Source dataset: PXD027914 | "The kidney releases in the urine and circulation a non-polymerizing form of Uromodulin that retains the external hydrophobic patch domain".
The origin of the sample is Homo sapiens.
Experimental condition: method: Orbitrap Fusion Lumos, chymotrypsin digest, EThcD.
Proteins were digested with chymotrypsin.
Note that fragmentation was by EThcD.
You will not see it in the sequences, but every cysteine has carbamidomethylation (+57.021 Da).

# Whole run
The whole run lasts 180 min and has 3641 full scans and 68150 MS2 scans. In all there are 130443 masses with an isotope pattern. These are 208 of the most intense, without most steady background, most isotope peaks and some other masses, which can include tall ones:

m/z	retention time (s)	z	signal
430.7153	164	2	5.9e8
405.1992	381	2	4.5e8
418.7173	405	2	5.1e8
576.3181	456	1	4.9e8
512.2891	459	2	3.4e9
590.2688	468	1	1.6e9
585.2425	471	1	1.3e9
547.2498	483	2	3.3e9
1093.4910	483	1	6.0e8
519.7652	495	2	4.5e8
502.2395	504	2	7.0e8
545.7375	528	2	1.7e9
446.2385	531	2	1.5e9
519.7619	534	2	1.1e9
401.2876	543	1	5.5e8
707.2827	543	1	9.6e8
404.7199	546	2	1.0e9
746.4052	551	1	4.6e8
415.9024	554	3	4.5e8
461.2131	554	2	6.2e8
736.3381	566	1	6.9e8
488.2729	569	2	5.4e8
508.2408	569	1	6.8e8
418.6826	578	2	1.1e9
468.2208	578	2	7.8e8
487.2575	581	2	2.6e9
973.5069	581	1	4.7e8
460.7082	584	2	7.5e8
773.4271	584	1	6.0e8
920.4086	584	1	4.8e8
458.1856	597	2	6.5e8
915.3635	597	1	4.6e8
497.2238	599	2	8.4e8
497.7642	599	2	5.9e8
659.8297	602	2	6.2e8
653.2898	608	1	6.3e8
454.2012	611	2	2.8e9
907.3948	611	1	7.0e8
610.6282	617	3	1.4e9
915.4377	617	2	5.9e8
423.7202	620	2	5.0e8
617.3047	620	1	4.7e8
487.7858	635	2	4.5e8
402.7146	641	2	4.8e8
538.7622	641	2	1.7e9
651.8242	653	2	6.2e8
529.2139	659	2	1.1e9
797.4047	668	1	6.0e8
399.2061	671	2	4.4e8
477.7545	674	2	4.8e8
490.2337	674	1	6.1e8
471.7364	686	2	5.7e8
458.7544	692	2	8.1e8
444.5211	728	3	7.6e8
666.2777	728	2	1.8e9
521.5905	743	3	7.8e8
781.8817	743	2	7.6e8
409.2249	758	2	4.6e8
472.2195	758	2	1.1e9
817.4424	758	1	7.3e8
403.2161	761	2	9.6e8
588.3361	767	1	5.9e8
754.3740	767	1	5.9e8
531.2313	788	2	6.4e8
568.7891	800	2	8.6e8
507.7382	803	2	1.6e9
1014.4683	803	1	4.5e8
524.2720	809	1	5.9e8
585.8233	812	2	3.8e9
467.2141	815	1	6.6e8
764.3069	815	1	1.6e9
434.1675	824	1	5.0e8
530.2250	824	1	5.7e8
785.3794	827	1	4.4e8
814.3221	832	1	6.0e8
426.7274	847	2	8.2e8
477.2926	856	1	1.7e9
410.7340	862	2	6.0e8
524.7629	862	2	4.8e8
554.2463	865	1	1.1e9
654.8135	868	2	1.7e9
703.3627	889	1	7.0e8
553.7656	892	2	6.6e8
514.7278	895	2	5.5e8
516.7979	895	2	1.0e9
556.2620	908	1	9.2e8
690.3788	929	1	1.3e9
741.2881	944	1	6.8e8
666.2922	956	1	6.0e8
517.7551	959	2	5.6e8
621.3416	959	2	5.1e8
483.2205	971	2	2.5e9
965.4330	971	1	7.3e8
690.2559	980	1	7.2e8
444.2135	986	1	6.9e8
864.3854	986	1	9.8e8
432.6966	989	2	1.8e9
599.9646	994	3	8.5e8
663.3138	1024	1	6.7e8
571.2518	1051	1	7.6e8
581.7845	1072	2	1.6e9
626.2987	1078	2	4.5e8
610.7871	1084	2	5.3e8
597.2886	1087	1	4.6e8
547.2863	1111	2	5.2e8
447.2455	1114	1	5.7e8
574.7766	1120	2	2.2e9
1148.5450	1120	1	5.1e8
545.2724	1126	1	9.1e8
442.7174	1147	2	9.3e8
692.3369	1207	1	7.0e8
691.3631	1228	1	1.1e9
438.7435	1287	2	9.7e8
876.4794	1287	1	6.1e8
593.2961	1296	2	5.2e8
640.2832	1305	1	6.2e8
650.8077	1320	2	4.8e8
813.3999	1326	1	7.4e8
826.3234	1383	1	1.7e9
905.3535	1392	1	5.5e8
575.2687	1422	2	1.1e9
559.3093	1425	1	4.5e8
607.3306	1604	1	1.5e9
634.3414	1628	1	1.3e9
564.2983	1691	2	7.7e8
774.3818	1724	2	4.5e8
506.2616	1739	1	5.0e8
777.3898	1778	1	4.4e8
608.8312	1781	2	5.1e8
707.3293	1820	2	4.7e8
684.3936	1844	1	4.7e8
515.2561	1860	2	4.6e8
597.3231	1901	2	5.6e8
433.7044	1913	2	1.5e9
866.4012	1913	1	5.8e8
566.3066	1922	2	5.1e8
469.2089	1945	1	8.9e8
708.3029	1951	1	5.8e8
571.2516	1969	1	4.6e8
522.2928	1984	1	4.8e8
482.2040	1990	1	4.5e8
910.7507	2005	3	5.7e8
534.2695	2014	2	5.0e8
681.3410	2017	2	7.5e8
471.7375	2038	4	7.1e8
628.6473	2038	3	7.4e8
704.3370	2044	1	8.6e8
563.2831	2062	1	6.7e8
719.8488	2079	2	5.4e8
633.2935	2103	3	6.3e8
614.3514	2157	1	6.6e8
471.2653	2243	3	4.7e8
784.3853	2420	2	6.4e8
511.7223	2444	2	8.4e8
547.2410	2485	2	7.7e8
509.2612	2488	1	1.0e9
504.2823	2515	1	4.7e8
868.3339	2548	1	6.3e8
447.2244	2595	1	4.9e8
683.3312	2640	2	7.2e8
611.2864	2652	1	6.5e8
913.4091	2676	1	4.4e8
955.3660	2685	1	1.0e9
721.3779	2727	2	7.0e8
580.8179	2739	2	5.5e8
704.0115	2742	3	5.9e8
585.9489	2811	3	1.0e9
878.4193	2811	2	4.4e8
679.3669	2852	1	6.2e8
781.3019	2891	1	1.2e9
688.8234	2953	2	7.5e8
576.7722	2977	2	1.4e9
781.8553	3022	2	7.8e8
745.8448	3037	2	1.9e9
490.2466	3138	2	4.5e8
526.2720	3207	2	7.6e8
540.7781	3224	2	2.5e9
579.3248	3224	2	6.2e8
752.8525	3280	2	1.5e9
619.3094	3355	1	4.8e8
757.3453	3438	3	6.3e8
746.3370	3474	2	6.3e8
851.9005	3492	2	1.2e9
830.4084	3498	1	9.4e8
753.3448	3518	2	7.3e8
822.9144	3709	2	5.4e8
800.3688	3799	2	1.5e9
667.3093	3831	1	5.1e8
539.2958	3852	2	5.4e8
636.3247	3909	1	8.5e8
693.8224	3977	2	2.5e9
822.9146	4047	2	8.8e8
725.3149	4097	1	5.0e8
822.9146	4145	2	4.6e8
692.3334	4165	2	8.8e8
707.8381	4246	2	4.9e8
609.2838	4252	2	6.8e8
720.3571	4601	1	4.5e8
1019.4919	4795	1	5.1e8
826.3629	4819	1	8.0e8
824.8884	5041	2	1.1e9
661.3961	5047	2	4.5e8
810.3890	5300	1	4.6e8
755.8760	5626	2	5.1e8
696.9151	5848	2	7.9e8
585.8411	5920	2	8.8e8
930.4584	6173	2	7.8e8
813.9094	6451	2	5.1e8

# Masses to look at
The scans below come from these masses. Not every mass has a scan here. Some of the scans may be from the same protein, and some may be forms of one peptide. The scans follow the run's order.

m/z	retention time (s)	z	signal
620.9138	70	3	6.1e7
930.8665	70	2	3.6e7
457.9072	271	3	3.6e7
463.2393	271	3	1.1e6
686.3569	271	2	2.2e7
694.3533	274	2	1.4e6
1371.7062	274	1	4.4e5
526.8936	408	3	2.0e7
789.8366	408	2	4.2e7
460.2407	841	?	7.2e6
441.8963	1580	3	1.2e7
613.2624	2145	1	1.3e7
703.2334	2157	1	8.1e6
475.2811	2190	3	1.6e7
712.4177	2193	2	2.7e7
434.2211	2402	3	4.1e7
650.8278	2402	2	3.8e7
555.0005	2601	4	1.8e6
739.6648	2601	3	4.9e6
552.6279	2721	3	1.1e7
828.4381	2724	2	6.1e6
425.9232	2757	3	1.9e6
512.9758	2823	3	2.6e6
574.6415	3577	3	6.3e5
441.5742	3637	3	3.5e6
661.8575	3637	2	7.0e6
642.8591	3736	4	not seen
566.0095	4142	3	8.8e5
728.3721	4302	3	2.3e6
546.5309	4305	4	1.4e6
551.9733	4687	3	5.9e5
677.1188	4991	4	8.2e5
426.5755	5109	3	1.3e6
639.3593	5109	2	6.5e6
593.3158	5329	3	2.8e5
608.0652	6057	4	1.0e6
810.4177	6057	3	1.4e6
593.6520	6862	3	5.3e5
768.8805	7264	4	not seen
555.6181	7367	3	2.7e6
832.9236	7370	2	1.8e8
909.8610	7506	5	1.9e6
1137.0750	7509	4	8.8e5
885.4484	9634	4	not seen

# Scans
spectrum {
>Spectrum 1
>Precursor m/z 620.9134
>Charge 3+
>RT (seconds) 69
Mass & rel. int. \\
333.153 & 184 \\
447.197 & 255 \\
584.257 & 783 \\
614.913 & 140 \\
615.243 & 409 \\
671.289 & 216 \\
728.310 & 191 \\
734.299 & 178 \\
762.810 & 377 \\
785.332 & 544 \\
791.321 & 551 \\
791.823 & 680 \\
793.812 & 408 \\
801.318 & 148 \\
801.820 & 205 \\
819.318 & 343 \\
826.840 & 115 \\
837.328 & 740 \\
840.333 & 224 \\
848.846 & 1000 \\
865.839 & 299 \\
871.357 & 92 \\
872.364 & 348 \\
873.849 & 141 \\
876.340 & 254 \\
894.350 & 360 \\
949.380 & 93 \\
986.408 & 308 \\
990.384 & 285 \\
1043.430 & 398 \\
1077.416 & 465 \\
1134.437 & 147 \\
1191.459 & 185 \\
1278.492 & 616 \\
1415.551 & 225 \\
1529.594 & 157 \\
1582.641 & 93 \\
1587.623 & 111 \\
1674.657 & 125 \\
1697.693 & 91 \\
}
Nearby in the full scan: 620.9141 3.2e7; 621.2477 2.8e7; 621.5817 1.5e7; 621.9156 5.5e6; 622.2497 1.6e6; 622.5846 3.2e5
Best hit: GGGSGGGHSGGSGGGHSGGSGGNY
ID confidence: 99%
Fragment matches: 949.38 is y11, 801.82 is y20 2+, 873.85 is y22 2+, 819.32 is z9, 876.34 is z10, 990.38 is z12, 1077.42 is z13, 1134.44 is z14, 1191.46 is z15, 1278.49 is z16, 1415.55 is z17, 1529.59 is z19, 793.81 is z20 2+, 837.33 is z21 2+, 865.84 is z22 2+, 894.35 is z23 2+, 840.33 is b23 2+, 333.15 is c5, 447.20 is c7, 584.26 is c8, 671.29 is c9, 728.31 is c10, 785.33 is c11, 872.36 is c12, 986.41 is c14, 1043.43 is c15, 1582.64 is c22, 791.82 is c22 2+, 848.85 is c23 2+, 1587.62 is z20+H, 1674.66 is z21+H, 871.36 is c12-H, 614.91 is prec-H2O 3+, 615.24 is prec-NH3 3+

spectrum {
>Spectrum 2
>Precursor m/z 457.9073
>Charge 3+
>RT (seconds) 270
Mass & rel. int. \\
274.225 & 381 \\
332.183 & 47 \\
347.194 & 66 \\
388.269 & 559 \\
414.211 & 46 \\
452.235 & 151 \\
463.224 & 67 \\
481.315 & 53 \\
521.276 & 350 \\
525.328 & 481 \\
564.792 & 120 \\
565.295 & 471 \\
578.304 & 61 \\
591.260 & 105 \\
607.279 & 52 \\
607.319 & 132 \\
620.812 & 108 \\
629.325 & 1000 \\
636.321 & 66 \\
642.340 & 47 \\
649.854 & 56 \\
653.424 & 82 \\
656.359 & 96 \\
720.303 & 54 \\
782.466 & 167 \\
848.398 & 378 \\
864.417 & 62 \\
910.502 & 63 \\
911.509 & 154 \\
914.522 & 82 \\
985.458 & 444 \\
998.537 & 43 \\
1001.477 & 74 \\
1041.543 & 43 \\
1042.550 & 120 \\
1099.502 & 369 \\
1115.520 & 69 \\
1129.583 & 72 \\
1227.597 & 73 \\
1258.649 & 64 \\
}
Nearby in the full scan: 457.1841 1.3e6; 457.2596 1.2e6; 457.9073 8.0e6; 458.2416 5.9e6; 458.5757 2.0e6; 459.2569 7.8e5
Best hit: KKNHKEEMSQL
ID confidence: 99%
Fragment matches: 347.19 is y3, 607.28 is y5, 864.42 is y7, 1001.48 is y8, 1115.52 is y9, 591.26 is z5, 720.30 is z6, 848.40 is z7, 985.46 is z8, 1099.50 is z9, 1227.60 is z10, 620.81 is b10 2+, 274.23 is c2, 388.27 is c3, 525.33 is c4, 653.42 is c5, 782.47 is c6, 911.51 is c7, 1042.55 is c8, 1129.58 is c9, 565.30 is c9 2+, 629.33 is c10 2+, 332.18 is z3+H, 463.22 is z4+H, 910.50 is c7-H, 1041.54 is c8-H, 452.24 is prec-NH3 3+

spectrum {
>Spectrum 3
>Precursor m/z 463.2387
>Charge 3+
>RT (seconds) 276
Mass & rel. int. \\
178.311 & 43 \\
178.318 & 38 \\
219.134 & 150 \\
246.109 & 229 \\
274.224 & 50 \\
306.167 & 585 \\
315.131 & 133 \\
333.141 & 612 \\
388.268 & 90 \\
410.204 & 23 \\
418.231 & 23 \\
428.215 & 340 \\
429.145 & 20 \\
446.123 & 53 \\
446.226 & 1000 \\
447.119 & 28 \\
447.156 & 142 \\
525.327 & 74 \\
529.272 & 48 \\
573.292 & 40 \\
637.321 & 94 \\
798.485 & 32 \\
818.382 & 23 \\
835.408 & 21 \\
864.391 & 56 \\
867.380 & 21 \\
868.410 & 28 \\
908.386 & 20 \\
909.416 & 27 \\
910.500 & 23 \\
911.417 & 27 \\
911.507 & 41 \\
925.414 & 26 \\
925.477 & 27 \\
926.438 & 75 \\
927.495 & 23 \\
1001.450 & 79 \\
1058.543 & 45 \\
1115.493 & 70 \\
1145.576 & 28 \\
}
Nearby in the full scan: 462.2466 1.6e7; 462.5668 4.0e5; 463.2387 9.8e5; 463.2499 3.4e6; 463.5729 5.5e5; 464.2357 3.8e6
Compared with scan 2, this peptide measures about 15.99 Da heavier. Recurring here: that scan's c2, c3, c4 and c7. Moved by the same mass, divided by the ion's charge: scan 2's c8 to 1058.54, c9 to 1145.58, c9 2+ to 573.29, c10 2+ to 637.32, z7 to 864.39.
Best hit: KKNHKEEM(+15.99)SQL
ID confidence: 90%
Fragment matches: 864.39 is z7, 1001.45 is z8, 1115.49 is z9, 274.22 is c2, 388.27 is c3, 525.33 is c4, 911.51 is c7, 1058.54 is c8, 1145.58 is c9, 573.29 is c9 2+, 637.32 is c10 2+, 910.50 is c7-H

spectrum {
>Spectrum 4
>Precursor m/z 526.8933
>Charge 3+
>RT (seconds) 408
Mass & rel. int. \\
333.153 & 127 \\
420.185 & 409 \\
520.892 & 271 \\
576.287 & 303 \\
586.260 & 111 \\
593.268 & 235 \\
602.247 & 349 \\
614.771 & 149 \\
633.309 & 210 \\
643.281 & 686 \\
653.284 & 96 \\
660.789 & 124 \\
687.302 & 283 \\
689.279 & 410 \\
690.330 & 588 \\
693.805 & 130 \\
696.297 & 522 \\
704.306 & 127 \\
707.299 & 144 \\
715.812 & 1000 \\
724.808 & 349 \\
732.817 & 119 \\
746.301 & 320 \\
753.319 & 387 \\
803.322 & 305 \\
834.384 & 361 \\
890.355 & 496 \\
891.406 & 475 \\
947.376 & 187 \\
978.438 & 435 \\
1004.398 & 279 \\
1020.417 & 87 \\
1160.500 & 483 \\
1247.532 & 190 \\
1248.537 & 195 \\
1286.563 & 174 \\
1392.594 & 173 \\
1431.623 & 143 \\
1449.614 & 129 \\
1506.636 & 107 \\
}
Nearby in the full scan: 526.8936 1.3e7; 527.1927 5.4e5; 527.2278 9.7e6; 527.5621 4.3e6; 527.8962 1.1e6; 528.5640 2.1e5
Best hit: GGGSGSRGGSGGSHGGGSGF
ID confidence: 99%
Fragment matches: 1020.42 is y13, 660.79 is y16 2+, 704.31 is y17 2+, 732.82 is y18 2+, 602.25 is z7, 689.28 is z8, 746.30 is z9, 803.32 is z10, 890.36 is z11, 947.38 is z12, 1004.40 is z13, 1160.50 is z14, 1247.53 is z15, 696.30 is z17 2+, 724.81 is z18 2+, 753.32 is z19 2+, 707.30 is b19 2+, 333.15 is c5, 420.19 is c6, 576.29 is c7, 633.31 is c8, 690.33 is c9, 834.38 is c11, 891.41 is c12, 978.44 is c13, 1286.56 is c17, 687.30 is c18 2+, 715.81 is c19 2+, 1248.54 is z15+H, 1392.59 is z17+H, 1449.61 is z18+H, 1506.64 is z19+H, 520.89 is prec-H2O 3+

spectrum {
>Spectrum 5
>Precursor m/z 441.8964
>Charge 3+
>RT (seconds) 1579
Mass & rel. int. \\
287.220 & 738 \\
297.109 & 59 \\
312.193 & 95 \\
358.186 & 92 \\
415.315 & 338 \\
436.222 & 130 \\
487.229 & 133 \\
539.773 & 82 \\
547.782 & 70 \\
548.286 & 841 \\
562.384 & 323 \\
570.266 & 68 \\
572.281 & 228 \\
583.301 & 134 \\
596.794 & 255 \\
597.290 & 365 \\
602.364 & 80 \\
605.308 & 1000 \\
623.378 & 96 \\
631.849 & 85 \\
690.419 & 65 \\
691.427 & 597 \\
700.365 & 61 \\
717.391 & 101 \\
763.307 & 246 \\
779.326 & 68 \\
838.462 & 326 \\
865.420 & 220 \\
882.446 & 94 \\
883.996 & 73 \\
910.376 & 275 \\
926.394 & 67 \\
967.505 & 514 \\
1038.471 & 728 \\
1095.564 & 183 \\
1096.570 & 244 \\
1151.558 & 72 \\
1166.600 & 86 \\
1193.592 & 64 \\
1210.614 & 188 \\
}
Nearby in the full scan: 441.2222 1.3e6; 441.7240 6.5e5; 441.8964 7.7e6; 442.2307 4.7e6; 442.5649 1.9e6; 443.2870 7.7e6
Best hit: RIKFEM(+15.99)EQNL
ID confidence: 99%
Fragment matches: 779.33 is y6, 926.39 is y7, 358.19 is z3, 487.23 is z4, 763.31 is z6, 910.38 is z7, 1038.47 is z8, 1151.56 is z9, 539.77 is b8 2+, 596.79 is b9 2+, 287.22 is c2, 415.32 is c3, 562.38 is c4, 691.43 is c5, 838.46 is c6, 967.51 is c7, 1095.56 is c8, 548.29 is c8 2+, 605.31 is c9 2+, 690.42 is c5-H, 436.22 is prec-NH3 3+, 1096.57 is c8 13C

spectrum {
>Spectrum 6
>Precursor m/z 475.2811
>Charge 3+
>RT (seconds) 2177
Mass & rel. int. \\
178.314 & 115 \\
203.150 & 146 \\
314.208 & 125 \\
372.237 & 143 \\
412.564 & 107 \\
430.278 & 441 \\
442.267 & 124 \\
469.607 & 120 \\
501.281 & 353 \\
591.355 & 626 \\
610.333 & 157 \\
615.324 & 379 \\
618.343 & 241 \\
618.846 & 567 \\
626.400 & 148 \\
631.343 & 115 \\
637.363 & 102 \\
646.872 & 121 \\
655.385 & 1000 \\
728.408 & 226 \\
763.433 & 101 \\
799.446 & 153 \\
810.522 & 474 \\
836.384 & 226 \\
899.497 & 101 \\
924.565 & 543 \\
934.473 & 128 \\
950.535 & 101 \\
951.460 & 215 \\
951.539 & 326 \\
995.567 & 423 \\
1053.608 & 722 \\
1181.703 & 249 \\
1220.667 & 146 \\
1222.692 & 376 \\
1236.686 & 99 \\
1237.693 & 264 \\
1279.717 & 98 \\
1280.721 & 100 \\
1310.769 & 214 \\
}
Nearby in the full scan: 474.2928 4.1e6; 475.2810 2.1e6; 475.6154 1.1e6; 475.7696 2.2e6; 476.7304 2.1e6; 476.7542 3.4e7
Best hit: KGQVVPALNEKQL
ID confidence: 99%
Fragment matches: 631.34 is y5, 372.24 is z3, 501.28 is z4, 615.32 is z5, 728.41 is z6, 799.45 is z7, 995.57 is z9, 1222.69 is z11, 1279.72 is z12, 646.87 is b12 2+, 203.15 is c2, 430.28 is c4, 626.40 is c6, 810.52 is c8, 924.57 is c9, 1053.61 is c10, 1181.70 is c11, 591.36 is c11 2+, 655.39 is c12 2+, 1280.72 is z12+H, 469.61 is prec-NH3 3+

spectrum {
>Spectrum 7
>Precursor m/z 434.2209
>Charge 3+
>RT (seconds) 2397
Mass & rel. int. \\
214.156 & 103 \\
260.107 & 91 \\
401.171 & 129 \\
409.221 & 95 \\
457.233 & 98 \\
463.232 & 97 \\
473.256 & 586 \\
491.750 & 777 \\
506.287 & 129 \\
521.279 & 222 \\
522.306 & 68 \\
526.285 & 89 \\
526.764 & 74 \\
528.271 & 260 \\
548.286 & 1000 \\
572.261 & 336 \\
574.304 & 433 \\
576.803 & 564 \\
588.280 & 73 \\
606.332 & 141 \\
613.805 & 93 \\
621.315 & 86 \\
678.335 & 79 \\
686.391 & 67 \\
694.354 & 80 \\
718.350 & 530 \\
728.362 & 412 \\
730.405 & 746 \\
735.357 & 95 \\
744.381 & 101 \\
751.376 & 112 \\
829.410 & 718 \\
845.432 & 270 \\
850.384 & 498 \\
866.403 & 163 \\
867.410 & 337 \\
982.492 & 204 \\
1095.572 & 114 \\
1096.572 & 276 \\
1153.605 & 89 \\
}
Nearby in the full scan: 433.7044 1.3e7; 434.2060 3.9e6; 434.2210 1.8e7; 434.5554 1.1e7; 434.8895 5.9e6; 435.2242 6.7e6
Best hit: VCPVTRDHLGF
ID confidence: 99%
Fragment matches: 473.26 is y4, 588.28 is y5, 744.38 is y6, 845.43 is y7, 521.28 is y9 2+, 457.23 is z4, 572.26 is z5, 728.36 is z6, 829.41 is z7, 260.11 is b2, 574.30 is c5, 730.41 is c6, 982.49 is c8, 491.75 is c8 2+, 1095.57 is c9, 576.80 is c10 2+
Likely co-fragmented peptide: DGGDLSRF [z=2] - 409.22 is y3, 522.31 is y4, 694.35 is y6, 751.38 is y7

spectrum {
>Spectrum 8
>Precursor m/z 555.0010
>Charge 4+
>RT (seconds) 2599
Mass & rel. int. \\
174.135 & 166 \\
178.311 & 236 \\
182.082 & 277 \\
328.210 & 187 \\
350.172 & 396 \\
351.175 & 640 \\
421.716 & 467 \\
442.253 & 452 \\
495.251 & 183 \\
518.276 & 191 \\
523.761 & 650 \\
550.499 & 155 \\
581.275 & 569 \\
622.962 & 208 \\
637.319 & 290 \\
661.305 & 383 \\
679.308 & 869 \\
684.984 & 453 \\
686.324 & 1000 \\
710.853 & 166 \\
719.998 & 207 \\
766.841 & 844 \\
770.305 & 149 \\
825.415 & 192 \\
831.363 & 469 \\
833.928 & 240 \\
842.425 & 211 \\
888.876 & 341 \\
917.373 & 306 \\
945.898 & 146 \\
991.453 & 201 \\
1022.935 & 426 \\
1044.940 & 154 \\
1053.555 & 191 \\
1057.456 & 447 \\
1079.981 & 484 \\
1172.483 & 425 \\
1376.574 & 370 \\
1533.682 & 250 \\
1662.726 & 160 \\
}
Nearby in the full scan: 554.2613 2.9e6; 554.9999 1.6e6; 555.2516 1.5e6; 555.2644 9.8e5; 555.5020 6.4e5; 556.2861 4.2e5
Best hit: RGPNDERFGDRFPAM(+15.99)SDAY
ID confidence: 99%
Fragment matches: 182.08 is y1, 770.31 is y7, 917.37 is y8, 1057.46 is z9, 1172.48 is z10, 1376.57 is z12, 766.84 is z13 2+, 831.36 is z14 2+, 888.88 is z15 2+, 945.90 is z16 2+, 1022.94 is z18 2+, 679.31 is b18 3+, 174.14 is c1, 328.21 is c3, 442.25 is c4, 686.32 is c6, 842.43 is c7, 421.72 is c7 2+, 495.25 is c8 2+, 523.76 is c9 2+, 581.28 is c10 2+, 622.96 is c16 3+, 991.45 is c17 2+, 661.31 is c17 3+, 684.98 is c18 3+, 1533.68 is z13+H, 1662.73 is z14+H, 550.50 is prec-H2O 4+

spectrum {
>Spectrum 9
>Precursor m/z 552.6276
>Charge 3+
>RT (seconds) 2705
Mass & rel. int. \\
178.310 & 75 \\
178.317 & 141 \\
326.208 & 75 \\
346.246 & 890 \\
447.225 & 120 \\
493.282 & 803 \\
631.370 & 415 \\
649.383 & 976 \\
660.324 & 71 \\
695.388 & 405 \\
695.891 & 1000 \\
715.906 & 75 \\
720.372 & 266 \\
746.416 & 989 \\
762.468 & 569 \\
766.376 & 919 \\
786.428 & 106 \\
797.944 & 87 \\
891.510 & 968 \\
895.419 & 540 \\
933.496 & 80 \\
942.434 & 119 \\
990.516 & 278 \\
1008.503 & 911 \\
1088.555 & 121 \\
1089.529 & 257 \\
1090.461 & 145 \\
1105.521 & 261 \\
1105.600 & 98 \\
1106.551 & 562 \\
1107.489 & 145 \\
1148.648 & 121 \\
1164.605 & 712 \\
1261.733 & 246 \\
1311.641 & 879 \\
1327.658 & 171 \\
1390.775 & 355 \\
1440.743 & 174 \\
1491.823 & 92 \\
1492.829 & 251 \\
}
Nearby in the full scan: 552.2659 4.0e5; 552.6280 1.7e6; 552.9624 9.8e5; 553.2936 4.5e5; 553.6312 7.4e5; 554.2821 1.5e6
Best hit: SIKM(+15.99)RLEKEIETY
ID confidence: 99%
Fragment matches: 1327.66 is y10, 766.38 is z6, 895.42 is z7, 1008.50 is z8, 1164.61 is z9, 1311.64 is z10, 720.37 is z11 2+, 346.25 is c3, 493.28 is c4, 649.38 is c5, 762.47 is c6, 891.51 is c7, 1148.65 is c9, 1261.73 is c10, 631.37 is c10 2+, 1390.78 is c11, 695.89 is c11 2+, 1491.82 is c12, 746.42 is c12 2+, 1440.74 is z11+H

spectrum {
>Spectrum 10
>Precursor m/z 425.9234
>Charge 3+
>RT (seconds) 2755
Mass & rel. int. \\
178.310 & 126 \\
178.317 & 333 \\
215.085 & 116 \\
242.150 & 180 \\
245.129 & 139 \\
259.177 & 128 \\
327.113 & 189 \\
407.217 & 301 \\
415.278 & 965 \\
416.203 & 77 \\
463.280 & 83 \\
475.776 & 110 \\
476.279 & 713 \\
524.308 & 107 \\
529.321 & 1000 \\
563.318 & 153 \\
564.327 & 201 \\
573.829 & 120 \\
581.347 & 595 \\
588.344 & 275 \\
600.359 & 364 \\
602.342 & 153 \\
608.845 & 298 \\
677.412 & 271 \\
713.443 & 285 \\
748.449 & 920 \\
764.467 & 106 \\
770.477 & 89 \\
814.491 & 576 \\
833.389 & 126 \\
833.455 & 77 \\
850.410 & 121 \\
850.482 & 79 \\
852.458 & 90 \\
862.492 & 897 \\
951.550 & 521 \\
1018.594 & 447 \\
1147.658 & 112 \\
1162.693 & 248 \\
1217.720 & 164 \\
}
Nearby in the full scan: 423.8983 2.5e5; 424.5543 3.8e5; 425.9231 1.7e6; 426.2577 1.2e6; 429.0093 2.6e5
Best hit: LQRNAITHLPL
ID confidence: 99%
Fragment matches: 764.47 is y7, 463.28 is z4, 564.33 is z5, 677.41 is z6, 748.45 is z7, 862.49 is z8, 1018.59 is z9, 573.83 is z10 2+, 242.15 is b2, 524.31 is b9 2+, 259.18 is c2, 415.28 is c3, 529.32 is c4, 600.36 is c5, 713.44 is c6, 814.49 is c7, 951.55 is c8, 476.28 is c8 2+, 581.35 is c10 2+, 1147.66 is z10+H

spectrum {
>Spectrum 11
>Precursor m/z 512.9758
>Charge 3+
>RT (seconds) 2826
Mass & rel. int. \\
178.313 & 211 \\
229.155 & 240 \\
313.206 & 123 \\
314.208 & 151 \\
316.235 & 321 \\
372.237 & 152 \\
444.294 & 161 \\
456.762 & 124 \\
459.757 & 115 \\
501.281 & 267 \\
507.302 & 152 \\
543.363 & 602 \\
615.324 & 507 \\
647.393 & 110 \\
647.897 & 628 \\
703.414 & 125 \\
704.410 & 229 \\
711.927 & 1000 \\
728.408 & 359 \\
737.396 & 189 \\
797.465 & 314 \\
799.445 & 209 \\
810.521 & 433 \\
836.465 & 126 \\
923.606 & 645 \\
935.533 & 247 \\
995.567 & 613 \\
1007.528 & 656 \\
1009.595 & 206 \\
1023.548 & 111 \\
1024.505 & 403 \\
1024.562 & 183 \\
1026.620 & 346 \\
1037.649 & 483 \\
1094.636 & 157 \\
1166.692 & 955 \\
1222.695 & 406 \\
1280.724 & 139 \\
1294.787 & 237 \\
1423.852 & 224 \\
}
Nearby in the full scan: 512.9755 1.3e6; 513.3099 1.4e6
Compared with scan 6, this peptide measures about 113.08 Da heavier. The peaks in common include scan 6's z3, z4, z5, z6, z7, z9 and z11. Shifted by that mass, divided by the ion's charge: scan 6's b12 2+ to 703.41 (b13 2+ here), c2 to 316.24 (c3 here), c4 to 543.36 (c5 here), c8 to 923.61 (c9 here), c9 to 1037.65 (c10 here).
Best hit: LKGQVVPALNEKQL
ID confidence: 99%
Fragment matches: 456.76 is y8 2+, 372.24 is z3, 501.28 is z4, 615.32 is z5, 728.41 is z6, 799.45 is z7, 995.57 is z9, 1094.64 is z10, 1222.70 is z11, 704.41 is z13 2+, 313.21 is b6 2+, 703.41 is b13 2+, 316.24 is c3, 444.29 is c4, 543.36 is c5, 810.52 is c8, 923.61 is c9, 1037.65 is c10, 1166.69 is c11, 1294.79 is c12, 647.90 is c12 2+, 711.93 is c13 2+, 1280.72 is z12+H, 507.30 is prec-NH3 3+

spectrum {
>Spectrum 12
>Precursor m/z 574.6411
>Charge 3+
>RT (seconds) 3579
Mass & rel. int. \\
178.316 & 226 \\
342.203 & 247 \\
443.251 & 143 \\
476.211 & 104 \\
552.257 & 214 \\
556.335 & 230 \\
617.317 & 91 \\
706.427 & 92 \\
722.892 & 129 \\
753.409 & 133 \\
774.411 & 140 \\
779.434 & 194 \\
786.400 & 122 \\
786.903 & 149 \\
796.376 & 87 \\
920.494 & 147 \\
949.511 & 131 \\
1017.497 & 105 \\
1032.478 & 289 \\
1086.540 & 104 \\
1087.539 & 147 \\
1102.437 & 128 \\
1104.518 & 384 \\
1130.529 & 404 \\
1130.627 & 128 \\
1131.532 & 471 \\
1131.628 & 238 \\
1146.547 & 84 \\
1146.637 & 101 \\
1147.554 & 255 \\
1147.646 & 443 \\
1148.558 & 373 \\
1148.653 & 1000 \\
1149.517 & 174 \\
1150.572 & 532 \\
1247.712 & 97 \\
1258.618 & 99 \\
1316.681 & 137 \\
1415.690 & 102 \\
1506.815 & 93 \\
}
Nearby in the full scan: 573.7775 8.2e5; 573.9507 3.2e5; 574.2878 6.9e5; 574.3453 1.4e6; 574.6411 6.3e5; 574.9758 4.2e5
Best hit: AENSGVKANEVISKLY
ID confidence: 99%
Fragment matches: 706.43 is z6, 949.51 is z8, 1148.65 is z10, 1247.71 is z11, 753.41 is z14 2+, 476.21 is c5, 774.41 is c8, 1017.50 is c10, 1316.68 is c13, 722.89 is c14 2+, 779.43 is c15 2+, 1147.65 is y10-NH3, 1506.82 is z14+H, 342.20 is int EVI

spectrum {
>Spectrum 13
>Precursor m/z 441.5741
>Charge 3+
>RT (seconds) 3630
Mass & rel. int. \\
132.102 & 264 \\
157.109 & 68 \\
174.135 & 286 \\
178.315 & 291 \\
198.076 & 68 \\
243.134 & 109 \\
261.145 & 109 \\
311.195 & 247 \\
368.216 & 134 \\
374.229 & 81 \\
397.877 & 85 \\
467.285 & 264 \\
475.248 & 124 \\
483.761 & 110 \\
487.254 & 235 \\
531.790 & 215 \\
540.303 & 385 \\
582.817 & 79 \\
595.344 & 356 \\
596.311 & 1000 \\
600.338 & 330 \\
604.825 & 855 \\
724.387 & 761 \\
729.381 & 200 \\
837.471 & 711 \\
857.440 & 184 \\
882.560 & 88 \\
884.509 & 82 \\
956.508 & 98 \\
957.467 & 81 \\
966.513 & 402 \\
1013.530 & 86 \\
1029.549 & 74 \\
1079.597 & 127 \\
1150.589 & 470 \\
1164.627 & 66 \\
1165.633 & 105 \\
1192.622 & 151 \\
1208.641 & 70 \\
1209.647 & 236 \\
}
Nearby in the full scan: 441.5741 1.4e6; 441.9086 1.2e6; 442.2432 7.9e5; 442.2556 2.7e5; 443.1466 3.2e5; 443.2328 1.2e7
Best hit: RHGVQELEIEL
ID confidence: 99%
Fragment matches: 132.10 is y1, 261.15 is y2, 374.23 is y3, 1029.55 is y9, 487.25 is z4, 600.34 is z5, 729.38 is z6, 857.44 is z7, 956.51 is z8, 1013.53 is z9, 1150.59 is z10, 475.25 is b8 2+, 531.79 is b9 2+, 596.31 is b10 2+, 174.14 is c1, 311.20 is c2, 368.22 is c3, 467.29 is c4, 595.34 is c5, 724.39 is c6, 837.47 is c7, 966.51 is c8, 483.76 is c8 2+, 1079.60 is c9, 540.30 is c9 2+, 1208.64 is c10, 604.83 is c10 2+, 243.13 is y2-H2O

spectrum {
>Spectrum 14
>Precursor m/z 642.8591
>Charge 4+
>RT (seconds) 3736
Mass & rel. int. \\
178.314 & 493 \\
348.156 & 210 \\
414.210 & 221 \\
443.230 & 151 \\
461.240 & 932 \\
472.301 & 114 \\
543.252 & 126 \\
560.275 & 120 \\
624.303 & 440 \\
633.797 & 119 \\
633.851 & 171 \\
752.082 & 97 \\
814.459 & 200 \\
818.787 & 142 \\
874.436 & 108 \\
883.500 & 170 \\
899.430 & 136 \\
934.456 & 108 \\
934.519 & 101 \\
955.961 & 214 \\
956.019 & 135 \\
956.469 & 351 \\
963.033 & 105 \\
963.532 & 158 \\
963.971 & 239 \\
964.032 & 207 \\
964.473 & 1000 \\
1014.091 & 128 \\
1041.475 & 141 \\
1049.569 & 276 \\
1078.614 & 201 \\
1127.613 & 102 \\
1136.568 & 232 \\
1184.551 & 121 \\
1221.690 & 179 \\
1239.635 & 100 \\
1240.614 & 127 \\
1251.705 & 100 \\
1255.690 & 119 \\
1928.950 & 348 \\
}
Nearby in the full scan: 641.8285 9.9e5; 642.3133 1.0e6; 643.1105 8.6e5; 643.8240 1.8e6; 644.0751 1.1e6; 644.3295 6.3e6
Best hit: (-17.03)-QEREKIVAPISDSPKPPPQRVTL
ID confidence: 90%
Fragment matches: 472.30 is z4, 1014.09 is z19 2+, 1078.61 is z20 2+, 814.46 is z22 3+, 414.21 is c3, 543.25 is c4, 883.50 is c7, 1251.71 is c11, 1049.57 is c19 2+, 1127.61 is c20 2+, 752.08 is c20 3+, 818.79 is c22 3+

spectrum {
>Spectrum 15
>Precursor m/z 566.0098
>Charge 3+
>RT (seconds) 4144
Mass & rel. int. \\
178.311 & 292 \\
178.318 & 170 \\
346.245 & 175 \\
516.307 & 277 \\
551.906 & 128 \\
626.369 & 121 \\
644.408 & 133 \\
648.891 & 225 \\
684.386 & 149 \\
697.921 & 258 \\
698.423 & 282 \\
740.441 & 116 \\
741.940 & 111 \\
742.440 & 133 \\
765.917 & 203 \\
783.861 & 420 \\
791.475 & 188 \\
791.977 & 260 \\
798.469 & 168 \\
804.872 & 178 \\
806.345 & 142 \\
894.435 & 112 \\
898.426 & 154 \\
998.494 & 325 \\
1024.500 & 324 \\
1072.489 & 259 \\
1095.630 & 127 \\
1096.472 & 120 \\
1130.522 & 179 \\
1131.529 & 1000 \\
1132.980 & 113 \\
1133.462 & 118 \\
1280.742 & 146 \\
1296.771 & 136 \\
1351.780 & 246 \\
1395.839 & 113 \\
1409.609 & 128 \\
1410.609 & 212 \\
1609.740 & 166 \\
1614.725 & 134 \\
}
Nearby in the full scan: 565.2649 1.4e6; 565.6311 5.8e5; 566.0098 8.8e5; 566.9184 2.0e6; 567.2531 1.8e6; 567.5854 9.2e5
Best hit: ISKANIGPRLTQVSVL
ID confidence: 99%
Fragment matches: 1296.77 is y12, 648.89 is y12 2+, 1280.74 is z12, 1351.78 is z13, 740.44 is z14 2+, 346.25 is c3, 644.41 is c6, 1395.84 is c13, 698.42 is c13 2+, 741.94 is c14 2+, 791.48 is c15 2+, 742.44 is y7-NH3, 791.98 is c15 2+ 13C

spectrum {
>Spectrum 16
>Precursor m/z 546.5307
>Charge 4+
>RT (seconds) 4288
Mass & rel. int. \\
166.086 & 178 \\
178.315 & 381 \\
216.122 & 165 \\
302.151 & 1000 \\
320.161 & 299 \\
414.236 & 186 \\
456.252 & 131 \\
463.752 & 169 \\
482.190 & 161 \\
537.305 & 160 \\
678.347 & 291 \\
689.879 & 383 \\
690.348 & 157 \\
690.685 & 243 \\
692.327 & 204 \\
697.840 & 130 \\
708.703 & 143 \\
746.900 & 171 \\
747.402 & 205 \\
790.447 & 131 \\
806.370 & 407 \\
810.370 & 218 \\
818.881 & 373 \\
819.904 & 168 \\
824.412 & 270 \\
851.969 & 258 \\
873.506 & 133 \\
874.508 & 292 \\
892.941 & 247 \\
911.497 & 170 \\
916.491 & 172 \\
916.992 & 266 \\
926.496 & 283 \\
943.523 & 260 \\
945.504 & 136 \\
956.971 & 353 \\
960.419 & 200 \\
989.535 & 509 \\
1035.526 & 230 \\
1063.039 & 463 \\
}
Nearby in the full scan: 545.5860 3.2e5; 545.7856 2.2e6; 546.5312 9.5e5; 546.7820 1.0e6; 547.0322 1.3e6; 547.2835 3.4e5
Best hit: DYGEIPNFPRSTVPGHAGRL
ID confidence: 90%
Fragment matches: 537.31 is z5, 790.45 is z8, 689.88 is z13 2+, 746.90 is z14 2+, 851.97 is z16 2+, 916.49 is z17 2+, 482.19 is c4, 692.33 is c6, 806.37 is c7, 697.84 is c12 2+, 824.41 is c15 2+, 892.94 is c16 2+, 956.97 is c18 2+, 690.35 is c19 3+, 690.69 is c19 3+ 13C, 747.40 is z14 2+ 13C, 916.99 is z17 2+ 13C

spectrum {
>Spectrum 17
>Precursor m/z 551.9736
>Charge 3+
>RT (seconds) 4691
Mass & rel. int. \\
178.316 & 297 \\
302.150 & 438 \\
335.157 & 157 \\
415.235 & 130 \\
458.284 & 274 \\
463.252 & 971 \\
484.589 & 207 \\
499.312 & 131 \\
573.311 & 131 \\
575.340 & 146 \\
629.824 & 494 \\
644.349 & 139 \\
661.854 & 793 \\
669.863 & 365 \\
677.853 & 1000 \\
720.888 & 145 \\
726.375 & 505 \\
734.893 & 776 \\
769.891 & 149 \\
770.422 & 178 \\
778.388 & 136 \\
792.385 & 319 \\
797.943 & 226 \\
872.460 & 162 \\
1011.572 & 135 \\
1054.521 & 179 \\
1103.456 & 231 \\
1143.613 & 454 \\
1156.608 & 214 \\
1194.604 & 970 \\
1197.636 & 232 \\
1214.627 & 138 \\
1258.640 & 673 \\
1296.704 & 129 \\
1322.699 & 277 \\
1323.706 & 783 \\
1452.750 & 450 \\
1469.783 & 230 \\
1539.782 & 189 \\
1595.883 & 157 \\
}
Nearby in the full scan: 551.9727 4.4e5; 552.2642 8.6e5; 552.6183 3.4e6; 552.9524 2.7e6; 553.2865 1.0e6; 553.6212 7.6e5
Best hit: RQGVDADINGLRQVL
ID confidence: 90%
Fragment matches: 499.31 is z4, 1011.57 is z9, 1197.64 is z11, 1296.70 is z12, 458.28 is c4, 573.31 is c5, 644.35 is c6, 872.46 is c8, 1156.61 is c11, 720.89 is c13 2+, 770.42 is c14 2+

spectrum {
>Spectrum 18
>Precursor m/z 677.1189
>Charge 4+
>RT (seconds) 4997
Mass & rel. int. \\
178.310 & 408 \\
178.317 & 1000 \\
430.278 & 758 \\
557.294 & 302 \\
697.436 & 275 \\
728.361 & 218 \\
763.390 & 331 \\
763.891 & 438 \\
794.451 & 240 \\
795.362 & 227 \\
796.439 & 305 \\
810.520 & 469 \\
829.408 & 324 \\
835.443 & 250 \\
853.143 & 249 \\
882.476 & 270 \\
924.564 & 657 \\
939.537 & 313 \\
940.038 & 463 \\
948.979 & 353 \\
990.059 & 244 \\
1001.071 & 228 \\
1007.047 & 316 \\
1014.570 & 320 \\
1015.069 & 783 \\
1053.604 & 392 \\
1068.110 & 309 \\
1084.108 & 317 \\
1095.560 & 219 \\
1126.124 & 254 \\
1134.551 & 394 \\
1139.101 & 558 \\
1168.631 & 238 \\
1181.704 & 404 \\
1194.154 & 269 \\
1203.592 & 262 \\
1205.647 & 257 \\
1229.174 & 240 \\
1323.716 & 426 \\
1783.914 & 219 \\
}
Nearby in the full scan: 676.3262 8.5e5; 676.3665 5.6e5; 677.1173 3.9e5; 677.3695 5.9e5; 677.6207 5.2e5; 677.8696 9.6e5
Against scan 6, the neutral mass is about 1281.63 Da heavier. Shared peaks include that scan's c4, c8, c9, c10 and c11.
Best hit: KGQVVPALNEKQLVCPVTRDHLGF
ID confidence: 90%
Fragment matches: 835.44 is y14 2+, 557.29 is y14 3+, 728.36 is z6, 829.41 is z7, 763.39 is z13 2+, 948.98 is z16 2+, 1139.10 is z20 2+, 430.28 is c4, 697.44 is c7, 810.52 is c8, 924.56 is c9, 1053.60 is c10, 1181.70 is c11, 939.54 is c17 2+, 990.06 is c18 2+, 1068.11 is c19 2+, 1194.15 is c21 2+, 796.44 is c21 3+, 853.14 is c23 3+, 1783.91 is z15+H, 763.89 is z13 2+ 13C, 940.04 is c17 2+ 13C

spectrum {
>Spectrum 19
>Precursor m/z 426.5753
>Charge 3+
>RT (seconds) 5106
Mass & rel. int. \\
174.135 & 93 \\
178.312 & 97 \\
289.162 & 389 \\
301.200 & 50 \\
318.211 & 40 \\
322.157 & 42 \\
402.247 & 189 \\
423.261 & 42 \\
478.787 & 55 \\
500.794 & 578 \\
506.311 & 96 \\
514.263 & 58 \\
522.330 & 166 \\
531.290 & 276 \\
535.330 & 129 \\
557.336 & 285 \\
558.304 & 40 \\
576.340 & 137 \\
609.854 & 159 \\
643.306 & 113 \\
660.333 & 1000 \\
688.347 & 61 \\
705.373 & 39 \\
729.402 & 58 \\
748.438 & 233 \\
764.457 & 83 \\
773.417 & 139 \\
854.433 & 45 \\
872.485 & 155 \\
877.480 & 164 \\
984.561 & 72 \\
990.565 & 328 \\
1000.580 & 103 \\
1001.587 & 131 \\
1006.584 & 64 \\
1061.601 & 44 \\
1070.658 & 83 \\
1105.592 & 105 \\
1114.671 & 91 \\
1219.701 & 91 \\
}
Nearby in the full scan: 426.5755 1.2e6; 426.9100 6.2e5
Best hit: RDLEELVKLY
ID confidence: 99%
Fragment matches: 423.26 is y3, 522.33 is y4, 318.21 is y5 2+, 764.46 is y6, 1006.58 is y8, 506.31 is z4, 748.44 is z6, 877.48 is z7, 990.57 is z8, 1105.59 is z9, 514.26 is b4, 643.31 is b5, 322.16 is b5 2+, 174.14 is c1, 289.16 is c2, 402.25 is c3, 531.29 is c4, 660.33 is c5, 773.42 is c6, 872.49 is c7, 1000.58 is c8, 500.79 is c8 2+, 557.34 is c9 2+

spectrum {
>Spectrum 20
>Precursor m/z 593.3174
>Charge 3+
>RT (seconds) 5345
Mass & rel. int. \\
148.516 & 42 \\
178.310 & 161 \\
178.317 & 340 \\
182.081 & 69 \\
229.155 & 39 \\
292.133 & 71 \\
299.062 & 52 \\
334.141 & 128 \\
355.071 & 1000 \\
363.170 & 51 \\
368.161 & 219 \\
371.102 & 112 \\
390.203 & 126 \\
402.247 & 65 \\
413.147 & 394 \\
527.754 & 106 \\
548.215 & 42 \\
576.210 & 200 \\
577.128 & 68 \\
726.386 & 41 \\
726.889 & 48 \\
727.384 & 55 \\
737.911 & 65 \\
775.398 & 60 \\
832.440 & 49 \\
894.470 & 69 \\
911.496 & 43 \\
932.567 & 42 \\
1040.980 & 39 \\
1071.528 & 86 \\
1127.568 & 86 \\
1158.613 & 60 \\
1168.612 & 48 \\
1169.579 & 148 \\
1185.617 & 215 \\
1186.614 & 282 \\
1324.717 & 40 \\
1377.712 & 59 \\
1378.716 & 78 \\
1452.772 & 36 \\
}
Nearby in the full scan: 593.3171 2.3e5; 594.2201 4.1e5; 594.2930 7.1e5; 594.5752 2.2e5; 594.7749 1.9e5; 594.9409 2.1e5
Best hit: IRDHINLPGFSGQNPL
ID confidence: 85%
Competing matches: none of these, 15%
Fragment matches: 229.16 is y2, 1127.57 is z11, 1377.71 is z13, 775.40 is b14 2+, 402.25 is c3, 1324.72 is c12, 1452.77 is c13, 726.89 is c13 2+, 832.44 is c15 2+, 1378.72 is z13+H

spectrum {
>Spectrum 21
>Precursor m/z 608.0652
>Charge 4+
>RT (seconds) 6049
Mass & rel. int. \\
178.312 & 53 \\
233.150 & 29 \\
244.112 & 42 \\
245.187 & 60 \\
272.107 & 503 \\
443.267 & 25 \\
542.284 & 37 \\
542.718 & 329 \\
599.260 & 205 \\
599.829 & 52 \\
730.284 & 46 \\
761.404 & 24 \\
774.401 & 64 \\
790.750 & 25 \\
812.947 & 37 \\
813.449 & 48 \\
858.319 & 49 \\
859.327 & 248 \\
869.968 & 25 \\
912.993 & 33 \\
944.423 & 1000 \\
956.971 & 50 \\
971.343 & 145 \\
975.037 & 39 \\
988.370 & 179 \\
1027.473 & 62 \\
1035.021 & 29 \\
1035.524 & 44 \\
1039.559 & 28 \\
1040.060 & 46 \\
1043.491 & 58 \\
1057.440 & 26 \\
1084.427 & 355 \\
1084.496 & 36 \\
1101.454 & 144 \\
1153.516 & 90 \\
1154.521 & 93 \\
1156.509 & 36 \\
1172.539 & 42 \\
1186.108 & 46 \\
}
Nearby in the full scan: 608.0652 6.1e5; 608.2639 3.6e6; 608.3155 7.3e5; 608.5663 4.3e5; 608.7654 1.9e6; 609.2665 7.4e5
Relative to scan 16, the neutral mass is about 246.14 Da heavier. The peaks in common include scan 16's c18 2+. Moved by the same mass, divided by the ion's charge: scan 16's z13 2+ to 812.95 (z15 2+ here), z14 2+ to 869.97 (z16 2+ here), z16 2+ to 975.04 (z18 2+ here), z17 2+ to 1039.56 (z19 2+ here).
Best hit: DYGEIPNFPRSTVPGHAGRLVF
ID confidence: 90%
Fragment matches: 812.95 is z15 2+, 869.97 is z16 2+, 975.04 is z18 2+, 1039.56 is z19 2+, 956.97 is c18 2+, 1035.02 is c19 2+, 1172.54 is b10-NH3, 813.45 is z15 2+ 13C, 1035.52 is c19 2+ 13C, 1040.06 is z19 2+ 13C

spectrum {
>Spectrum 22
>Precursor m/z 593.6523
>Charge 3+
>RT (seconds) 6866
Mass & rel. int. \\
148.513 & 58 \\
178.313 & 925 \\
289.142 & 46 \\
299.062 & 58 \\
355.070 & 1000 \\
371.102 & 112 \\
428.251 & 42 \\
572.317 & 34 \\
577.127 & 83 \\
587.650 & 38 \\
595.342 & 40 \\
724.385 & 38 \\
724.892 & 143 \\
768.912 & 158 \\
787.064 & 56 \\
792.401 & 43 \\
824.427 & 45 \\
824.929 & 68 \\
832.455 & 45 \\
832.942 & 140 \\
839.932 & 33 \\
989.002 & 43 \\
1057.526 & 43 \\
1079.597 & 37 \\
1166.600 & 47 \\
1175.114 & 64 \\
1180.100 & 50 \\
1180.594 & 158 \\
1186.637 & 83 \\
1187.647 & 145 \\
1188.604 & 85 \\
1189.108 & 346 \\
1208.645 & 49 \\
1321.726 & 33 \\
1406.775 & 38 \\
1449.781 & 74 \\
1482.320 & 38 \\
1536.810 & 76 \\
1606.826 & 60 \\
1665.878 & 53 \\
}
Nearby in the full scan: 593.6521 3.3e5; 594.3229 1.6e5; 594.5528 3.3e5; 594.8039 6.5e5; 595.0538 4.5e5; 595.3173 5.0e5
Against scan 13, the neutral mass is about 456.23 Da heavier. The peaks in common include scan 13's c5, c6, c9 and c10. Shifted by that mass, divided by the ion's charge: scan 13's b10 2+ to 824.43 (b14 2+ here), c10 2+ to 832.94 (c14 2+ here), z10 to 1606.83 (z14 here).
Best hit: RHGVQELEIELQSQL
ID confidence: 99%
Fragment matches: 572.32 is z5, 1606.83 is z14, 824.43 is b14 2+, 595.34 is c5, 724.39 is c6, 1079.60 is c9, 1208.65 is c10, 1321.73 is c11, 1449.78 is c12, 1536.81 is c13, 768.91 is c13 2+, 832.94 is c14 2+, 587.65 is prec-H2O 3+, 824.93 is b14 2+ 13C

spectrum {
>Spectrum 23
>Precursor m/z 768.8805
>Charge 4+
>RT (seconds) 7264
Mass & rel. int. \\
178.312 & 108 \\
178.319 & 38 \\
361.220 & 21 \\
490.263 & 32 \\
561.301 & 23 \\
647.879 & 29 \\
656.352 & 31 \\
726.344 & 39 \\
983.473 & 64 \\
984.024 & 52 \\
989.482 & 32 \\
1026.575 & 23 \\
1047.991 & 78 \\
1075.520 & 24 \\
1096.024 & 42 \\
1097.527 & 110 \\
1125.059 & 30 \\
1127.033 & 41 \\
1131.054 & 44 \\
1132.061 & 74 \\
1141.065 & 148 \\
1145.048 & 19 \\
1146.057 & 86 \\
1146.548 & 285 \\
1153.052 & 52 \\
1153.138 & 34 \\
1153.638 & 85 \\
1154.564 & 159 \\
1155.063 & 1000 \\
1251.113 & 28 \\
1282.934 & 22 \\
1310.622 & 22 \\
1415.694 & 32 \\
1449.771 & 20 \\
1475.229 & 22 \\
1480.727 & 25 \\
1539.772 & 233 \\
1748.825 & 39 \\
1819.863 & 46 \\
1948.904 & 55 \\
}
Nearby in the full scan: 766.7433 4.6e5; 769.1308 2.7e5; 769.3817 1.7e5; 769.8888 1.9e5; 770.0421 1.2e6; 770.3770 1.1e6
Best hit: ETQITQIEHEVSSSGQEVQSSAKEVTQL
ID confidence: 60%
Competing matches: none of these, 40%
Fragment matches: 1748.83 is z17, 1251.11 is c23 2+, 1415.69 is c26 2+, 983.47 is b18-NH3 2+

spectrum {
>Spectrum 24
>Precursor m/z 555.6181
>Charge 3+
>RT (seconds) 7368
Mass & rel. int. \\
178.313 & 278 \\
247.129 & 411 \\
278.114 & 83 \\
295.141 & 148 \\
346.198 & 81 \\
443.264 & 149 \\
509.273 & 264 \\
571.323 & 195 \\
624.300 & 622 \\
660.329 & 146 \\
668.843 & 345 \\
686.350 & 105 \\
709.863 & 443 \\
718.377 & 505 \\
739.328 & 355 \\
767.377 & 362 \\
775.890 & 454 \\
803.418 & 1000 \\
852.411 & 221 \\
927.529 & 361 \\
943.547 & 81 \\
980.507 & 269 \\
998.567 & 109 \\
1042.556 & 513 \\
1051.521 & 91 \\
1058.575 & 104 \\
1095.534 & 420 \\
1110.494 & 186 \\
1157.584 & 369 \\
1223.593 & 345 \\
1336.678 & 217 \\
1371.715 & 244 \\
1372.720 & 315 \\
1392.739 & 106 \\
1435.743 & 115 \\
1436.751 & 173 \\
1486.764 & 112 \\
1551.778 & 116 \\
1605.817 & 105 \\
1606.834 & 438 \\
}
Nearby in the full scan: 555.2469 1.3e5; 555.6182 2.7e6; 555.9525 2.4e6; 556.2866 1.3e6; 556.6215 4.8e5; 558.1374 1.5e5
Best hit: YNTIDDLKDQIVDL
ID confidence: 99%
Fragment matches: 247.13 is y2, 346.20 is y3, 943.55 is y8, 1058.58 is y9, 443.26 is z4, 571.32 is z5, 686.35 is z6, 927.53 is z8, 1042.56 is z9, 1157.58 is z10, 1371.72 is z12, 278.11 is b2, 660.33 is b11 2+, 709.86 is b12 2+, 767.38 is b13 2+, 295.14 is c2, 509.27 is c4, 624.30 is c5, 739.33 is c6, 852.41 is c7, 980.51 is c8, 1095.53 is c9, 1223.59 is c10, 1336.68 is c11, 668.84 is c11 2+, 1435.74 is c12, 718.38 is c12 2+, 775.89 is c13 2+, 1372.72 is z12+H, 1486.76 is z13+H, 1436.75 is c12 13C

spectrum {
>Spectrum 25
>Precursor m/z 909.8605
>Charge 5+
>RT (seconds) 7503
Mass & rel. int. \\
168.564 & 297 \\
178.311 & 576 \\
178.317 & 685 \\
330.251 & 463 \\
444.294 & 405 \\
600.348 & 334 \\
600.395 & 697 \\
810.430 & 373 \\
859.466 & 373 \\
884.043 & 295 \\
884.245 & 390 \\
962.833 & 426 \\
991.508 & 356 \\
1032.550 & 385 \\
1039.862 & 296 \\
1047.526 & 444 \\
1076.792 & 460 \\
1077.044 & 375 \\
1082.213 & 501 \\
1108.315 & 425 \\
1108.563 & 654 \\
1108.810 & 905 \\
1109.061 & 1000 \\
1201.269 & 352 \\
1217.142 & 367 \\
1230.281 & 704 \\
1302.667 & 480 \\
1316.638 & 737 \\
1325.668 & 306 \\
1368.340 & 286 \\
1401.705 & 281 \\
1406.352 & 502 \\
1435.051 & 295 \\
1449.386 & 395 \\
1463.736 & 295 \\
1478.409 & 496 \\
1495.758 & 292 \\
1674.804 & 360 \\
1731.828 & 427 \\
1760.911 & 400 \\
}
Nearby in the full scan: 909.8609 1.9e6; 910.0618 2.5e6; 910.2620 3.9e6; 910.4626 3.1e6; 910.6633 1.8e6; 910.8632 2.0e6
Best hit: IAKNRKDIENQYETQITQIEHEVSSSGQEVQSSAKEVTQL
ID confidence: 90%
Fragment matches: 859.47 is z8, 1302.67 is z12, 1406.35 is z37 3+, 330.25 is c3, 444.29 is c4, 600.40 is c5, 600.35 is c10 2+, 810.43 is c13 2+, 1217.14 is c20 2+, 991.51 is c25 3+, 1082.21 is c28 3+, 1368.34 is c36 3+, 1435.05 is c38 3+

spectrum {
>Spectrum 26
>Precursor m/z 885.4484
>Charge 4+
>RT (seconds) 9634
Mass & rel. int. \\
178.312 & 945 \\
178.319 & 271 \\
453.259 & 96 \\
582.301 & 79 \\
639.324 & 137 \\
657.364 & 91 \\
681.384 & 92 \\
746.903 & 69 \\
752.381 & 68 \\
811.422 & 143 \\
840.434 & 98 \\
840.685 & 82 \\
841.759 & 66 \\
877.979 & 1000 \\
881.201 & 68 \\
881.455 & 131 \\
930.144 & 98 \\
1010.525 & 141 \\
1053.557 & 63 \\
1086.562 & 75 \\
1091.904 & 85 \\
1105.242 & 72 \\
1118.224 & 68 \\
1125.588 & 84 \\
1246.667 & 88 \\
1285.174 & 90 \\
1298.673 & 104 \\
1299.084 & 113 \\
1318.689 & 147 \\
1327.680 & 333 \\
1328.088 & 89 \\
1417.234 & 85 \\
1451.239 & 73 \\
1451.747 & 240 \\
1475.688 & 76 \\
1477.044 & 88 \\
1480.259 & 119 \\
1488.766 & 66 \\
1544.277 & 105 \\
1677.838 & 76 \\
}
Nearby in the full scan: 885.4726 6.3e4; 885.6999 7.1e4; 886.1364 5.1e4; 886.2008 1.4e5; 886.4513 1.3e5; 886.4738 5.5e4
Best hit: AVHQEGNKNVGLDIEAEVPAVKDMLEAGILDTY
ID confidence: 90%
Fragment matches: 752.38 is y7, 1451.24 is z27 2+, 1544.28 is z29 2+, 1118.22 is z31 3+, 453.26 is c4, 582.30 is c5, 639.32 is c6, 881.46 is c8, 746.90 is c14 2+, 811.42 is c15 2+, 1053.56 is c30 3+, 1091.90 is c31 3+, 1125.59 is c32 3+, 881.20 is prec-NH3 4+, 1451.75 is z27 2+ 13C

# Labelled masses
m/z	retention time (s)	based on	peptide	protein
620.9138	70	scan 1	GGGSGGGHSGGSGGGHSGGSGGNY	KRT9 (or a close relative), a contaminant
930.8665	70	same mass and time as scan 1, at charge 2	GGGSGGGHSGGSGGGHSGGSGGNY	KRT9 (or a close relative), a contaminant
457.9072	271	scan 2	KKNHKEEMSQL	KRT9 (or a close relative), a contaminant
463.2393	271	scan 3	KKNHKEEM(+15.99)SQL	KRT9 (or a close relative), a contaminant
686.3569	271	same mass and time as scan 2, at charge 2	KKNHKEEMSQL	KRT9 (or a close relative), a contaminant
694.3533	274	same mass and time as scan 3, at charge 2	KKNHKEEM(+15.99)SQL	KRT9 (or a close relative), a contaminant
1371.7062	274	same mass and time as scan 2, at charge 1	KKNHKEEMSQL	KRT9 (or a close relative), a contaminant
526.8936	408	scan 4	GGGSGSRGGSGGSHGGGSGF	KRT9 (or a close relative), a contaminant
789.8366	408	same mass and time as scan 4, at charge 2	GGGSGSRGGSGGSHGGGSGF	KRT9 (or a close relative), a contaminant
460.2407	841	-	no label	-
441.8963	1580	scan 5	RIKFEM(+15.99)EQNL	KRT9 (or a close relative), a contaminant
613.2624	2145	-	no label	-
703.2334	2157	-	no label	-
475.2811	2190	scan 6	KGQVVPALNEKQL	CPN2
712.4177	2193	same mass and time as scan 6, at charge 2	KGQVVPALNEKQL	CPN2
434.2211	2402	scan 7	VCPVTRDHLGF	CPN2
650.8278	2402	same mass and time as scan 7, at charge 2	VCPVTRDHLGF	CPN2
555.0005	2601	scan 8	RGPNDERFGDRFPAM(+15.99)SDAY	PNP
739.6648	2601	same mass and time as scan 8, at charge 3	RGPNDERFGDRFPAM(+15.99)SDAY	PNP
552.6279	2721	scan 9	SIKM(+15.99)RLEKEIETY	KRT9 (or a close relative), a contaminant
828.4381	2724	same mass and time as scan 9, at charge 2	SIKM(+15.99)RLEKEIETY	KRT9 (or a close relative), a contaminant
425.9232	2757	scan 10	LQRNAITHLPL	CPN2
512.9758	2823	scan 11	LKGQVVPALNEKQL	CPN2
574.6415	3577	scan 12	AENSGVKANEVISKLY	CCT8
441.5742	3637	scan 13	RHGVQELEIEL	KRT9 (or a close relative), a contaminant
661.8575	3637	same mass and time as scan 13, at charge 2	RHGVQELEIEL	KRT9 (or a close relative), a contaminant
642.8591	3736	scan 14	(-17.03)-QEREKIVAPISDSPKPPPQRVTL	PGLS
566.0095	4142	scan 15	ISKANIGPRLTQVSVL	VWF
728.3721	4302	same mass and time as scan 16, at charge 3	DYGEIPNFPRSTVPGHAGRL	PNP
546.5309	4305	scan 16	DYGEIPNFPRSTVPGHAGRL	PNP
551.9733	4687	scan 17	RQGVDADINGLRQVL	KRT9 (or a close relative), a contaminant
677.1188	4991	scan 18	KGQVVPALNEKQLVCPVTRDHLGF	CPN2
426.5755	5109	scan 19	RDLEELVKLY	CPN2
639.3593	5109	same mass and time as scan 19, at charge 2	RDLEELVKLY	CPN2
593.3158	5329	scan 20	IRDHINLPGFSGQNPL	PNP
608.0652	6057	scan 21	DYGEIPNFPRSTVPGHAGRLVF	PNP
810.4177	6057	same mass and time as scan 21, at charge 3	DYGEIPNFPRSTVPGHAGRLVF	PNP
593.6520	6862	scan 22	RHGVQELEIELQSQL	KRT9 (or a close relative), a contaminant
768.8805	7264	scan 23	ETQITQIEHEVSSSGQEVQSSAKEVTQL (uncertain)	KRT9 (or a close relative), a contaminant, if the peptide is right
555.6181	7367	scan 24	YNTIDDLKDQIVDL	KRT9 (or a close relative), a contaminant
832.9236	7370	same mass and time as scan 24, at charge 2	YNTIDDLKDQIVDL	KRT9 (or a close relative), a contaminant
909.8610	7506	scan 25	IAKNRKDIENQYETQITQIEHEVSSSGQEVQSSAKEVTQL	KRT9 (or a close relative), a contaminant
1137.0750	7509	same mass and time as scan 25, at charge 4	IAKNRKDIENQYETQITQIEHEVSSSGQEVQSSAKEVTQL	KRT9 (or a close relative), a contaminant
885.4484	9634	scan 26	AVHQEGNKNVGLDIEAEVPAVKDMLEAGILDTY	CCT8

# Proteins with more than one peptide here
- Scans 1, 2, 3, 4, 5, 9, 13, 17, 22, 24 and 25: 10 peptides of Keratin, type I cytoskeletal 9 (KRT9, P35527), a common contaminant. These scans cover residues 205-218, 240-264, 289-299, 334-388, 442-454, 535-558 and 573-592 of its 623 residues. Scan 23 may belong here too.
- Scans 6, 7, 10, 11, 18 and 19: 6 peptides of Carboxypeptidase N subunit 2 (CPN2, P22792). These scans cover residues 248-258, 334-343 and 430-454 of its 545 residues.
- Scans 8, 16, 20 and 21: 4 peptides of Purine nucleoside phosphorylase (PNP, P00491). These scans cover residues 49-70 and 132-166 of its 289 residues.
- Scans 12 and 26: 2 peptides of T-complex protein 1 subunit theta (CCT8, P50990). These scans cover residues 453-501 of its 548 residues.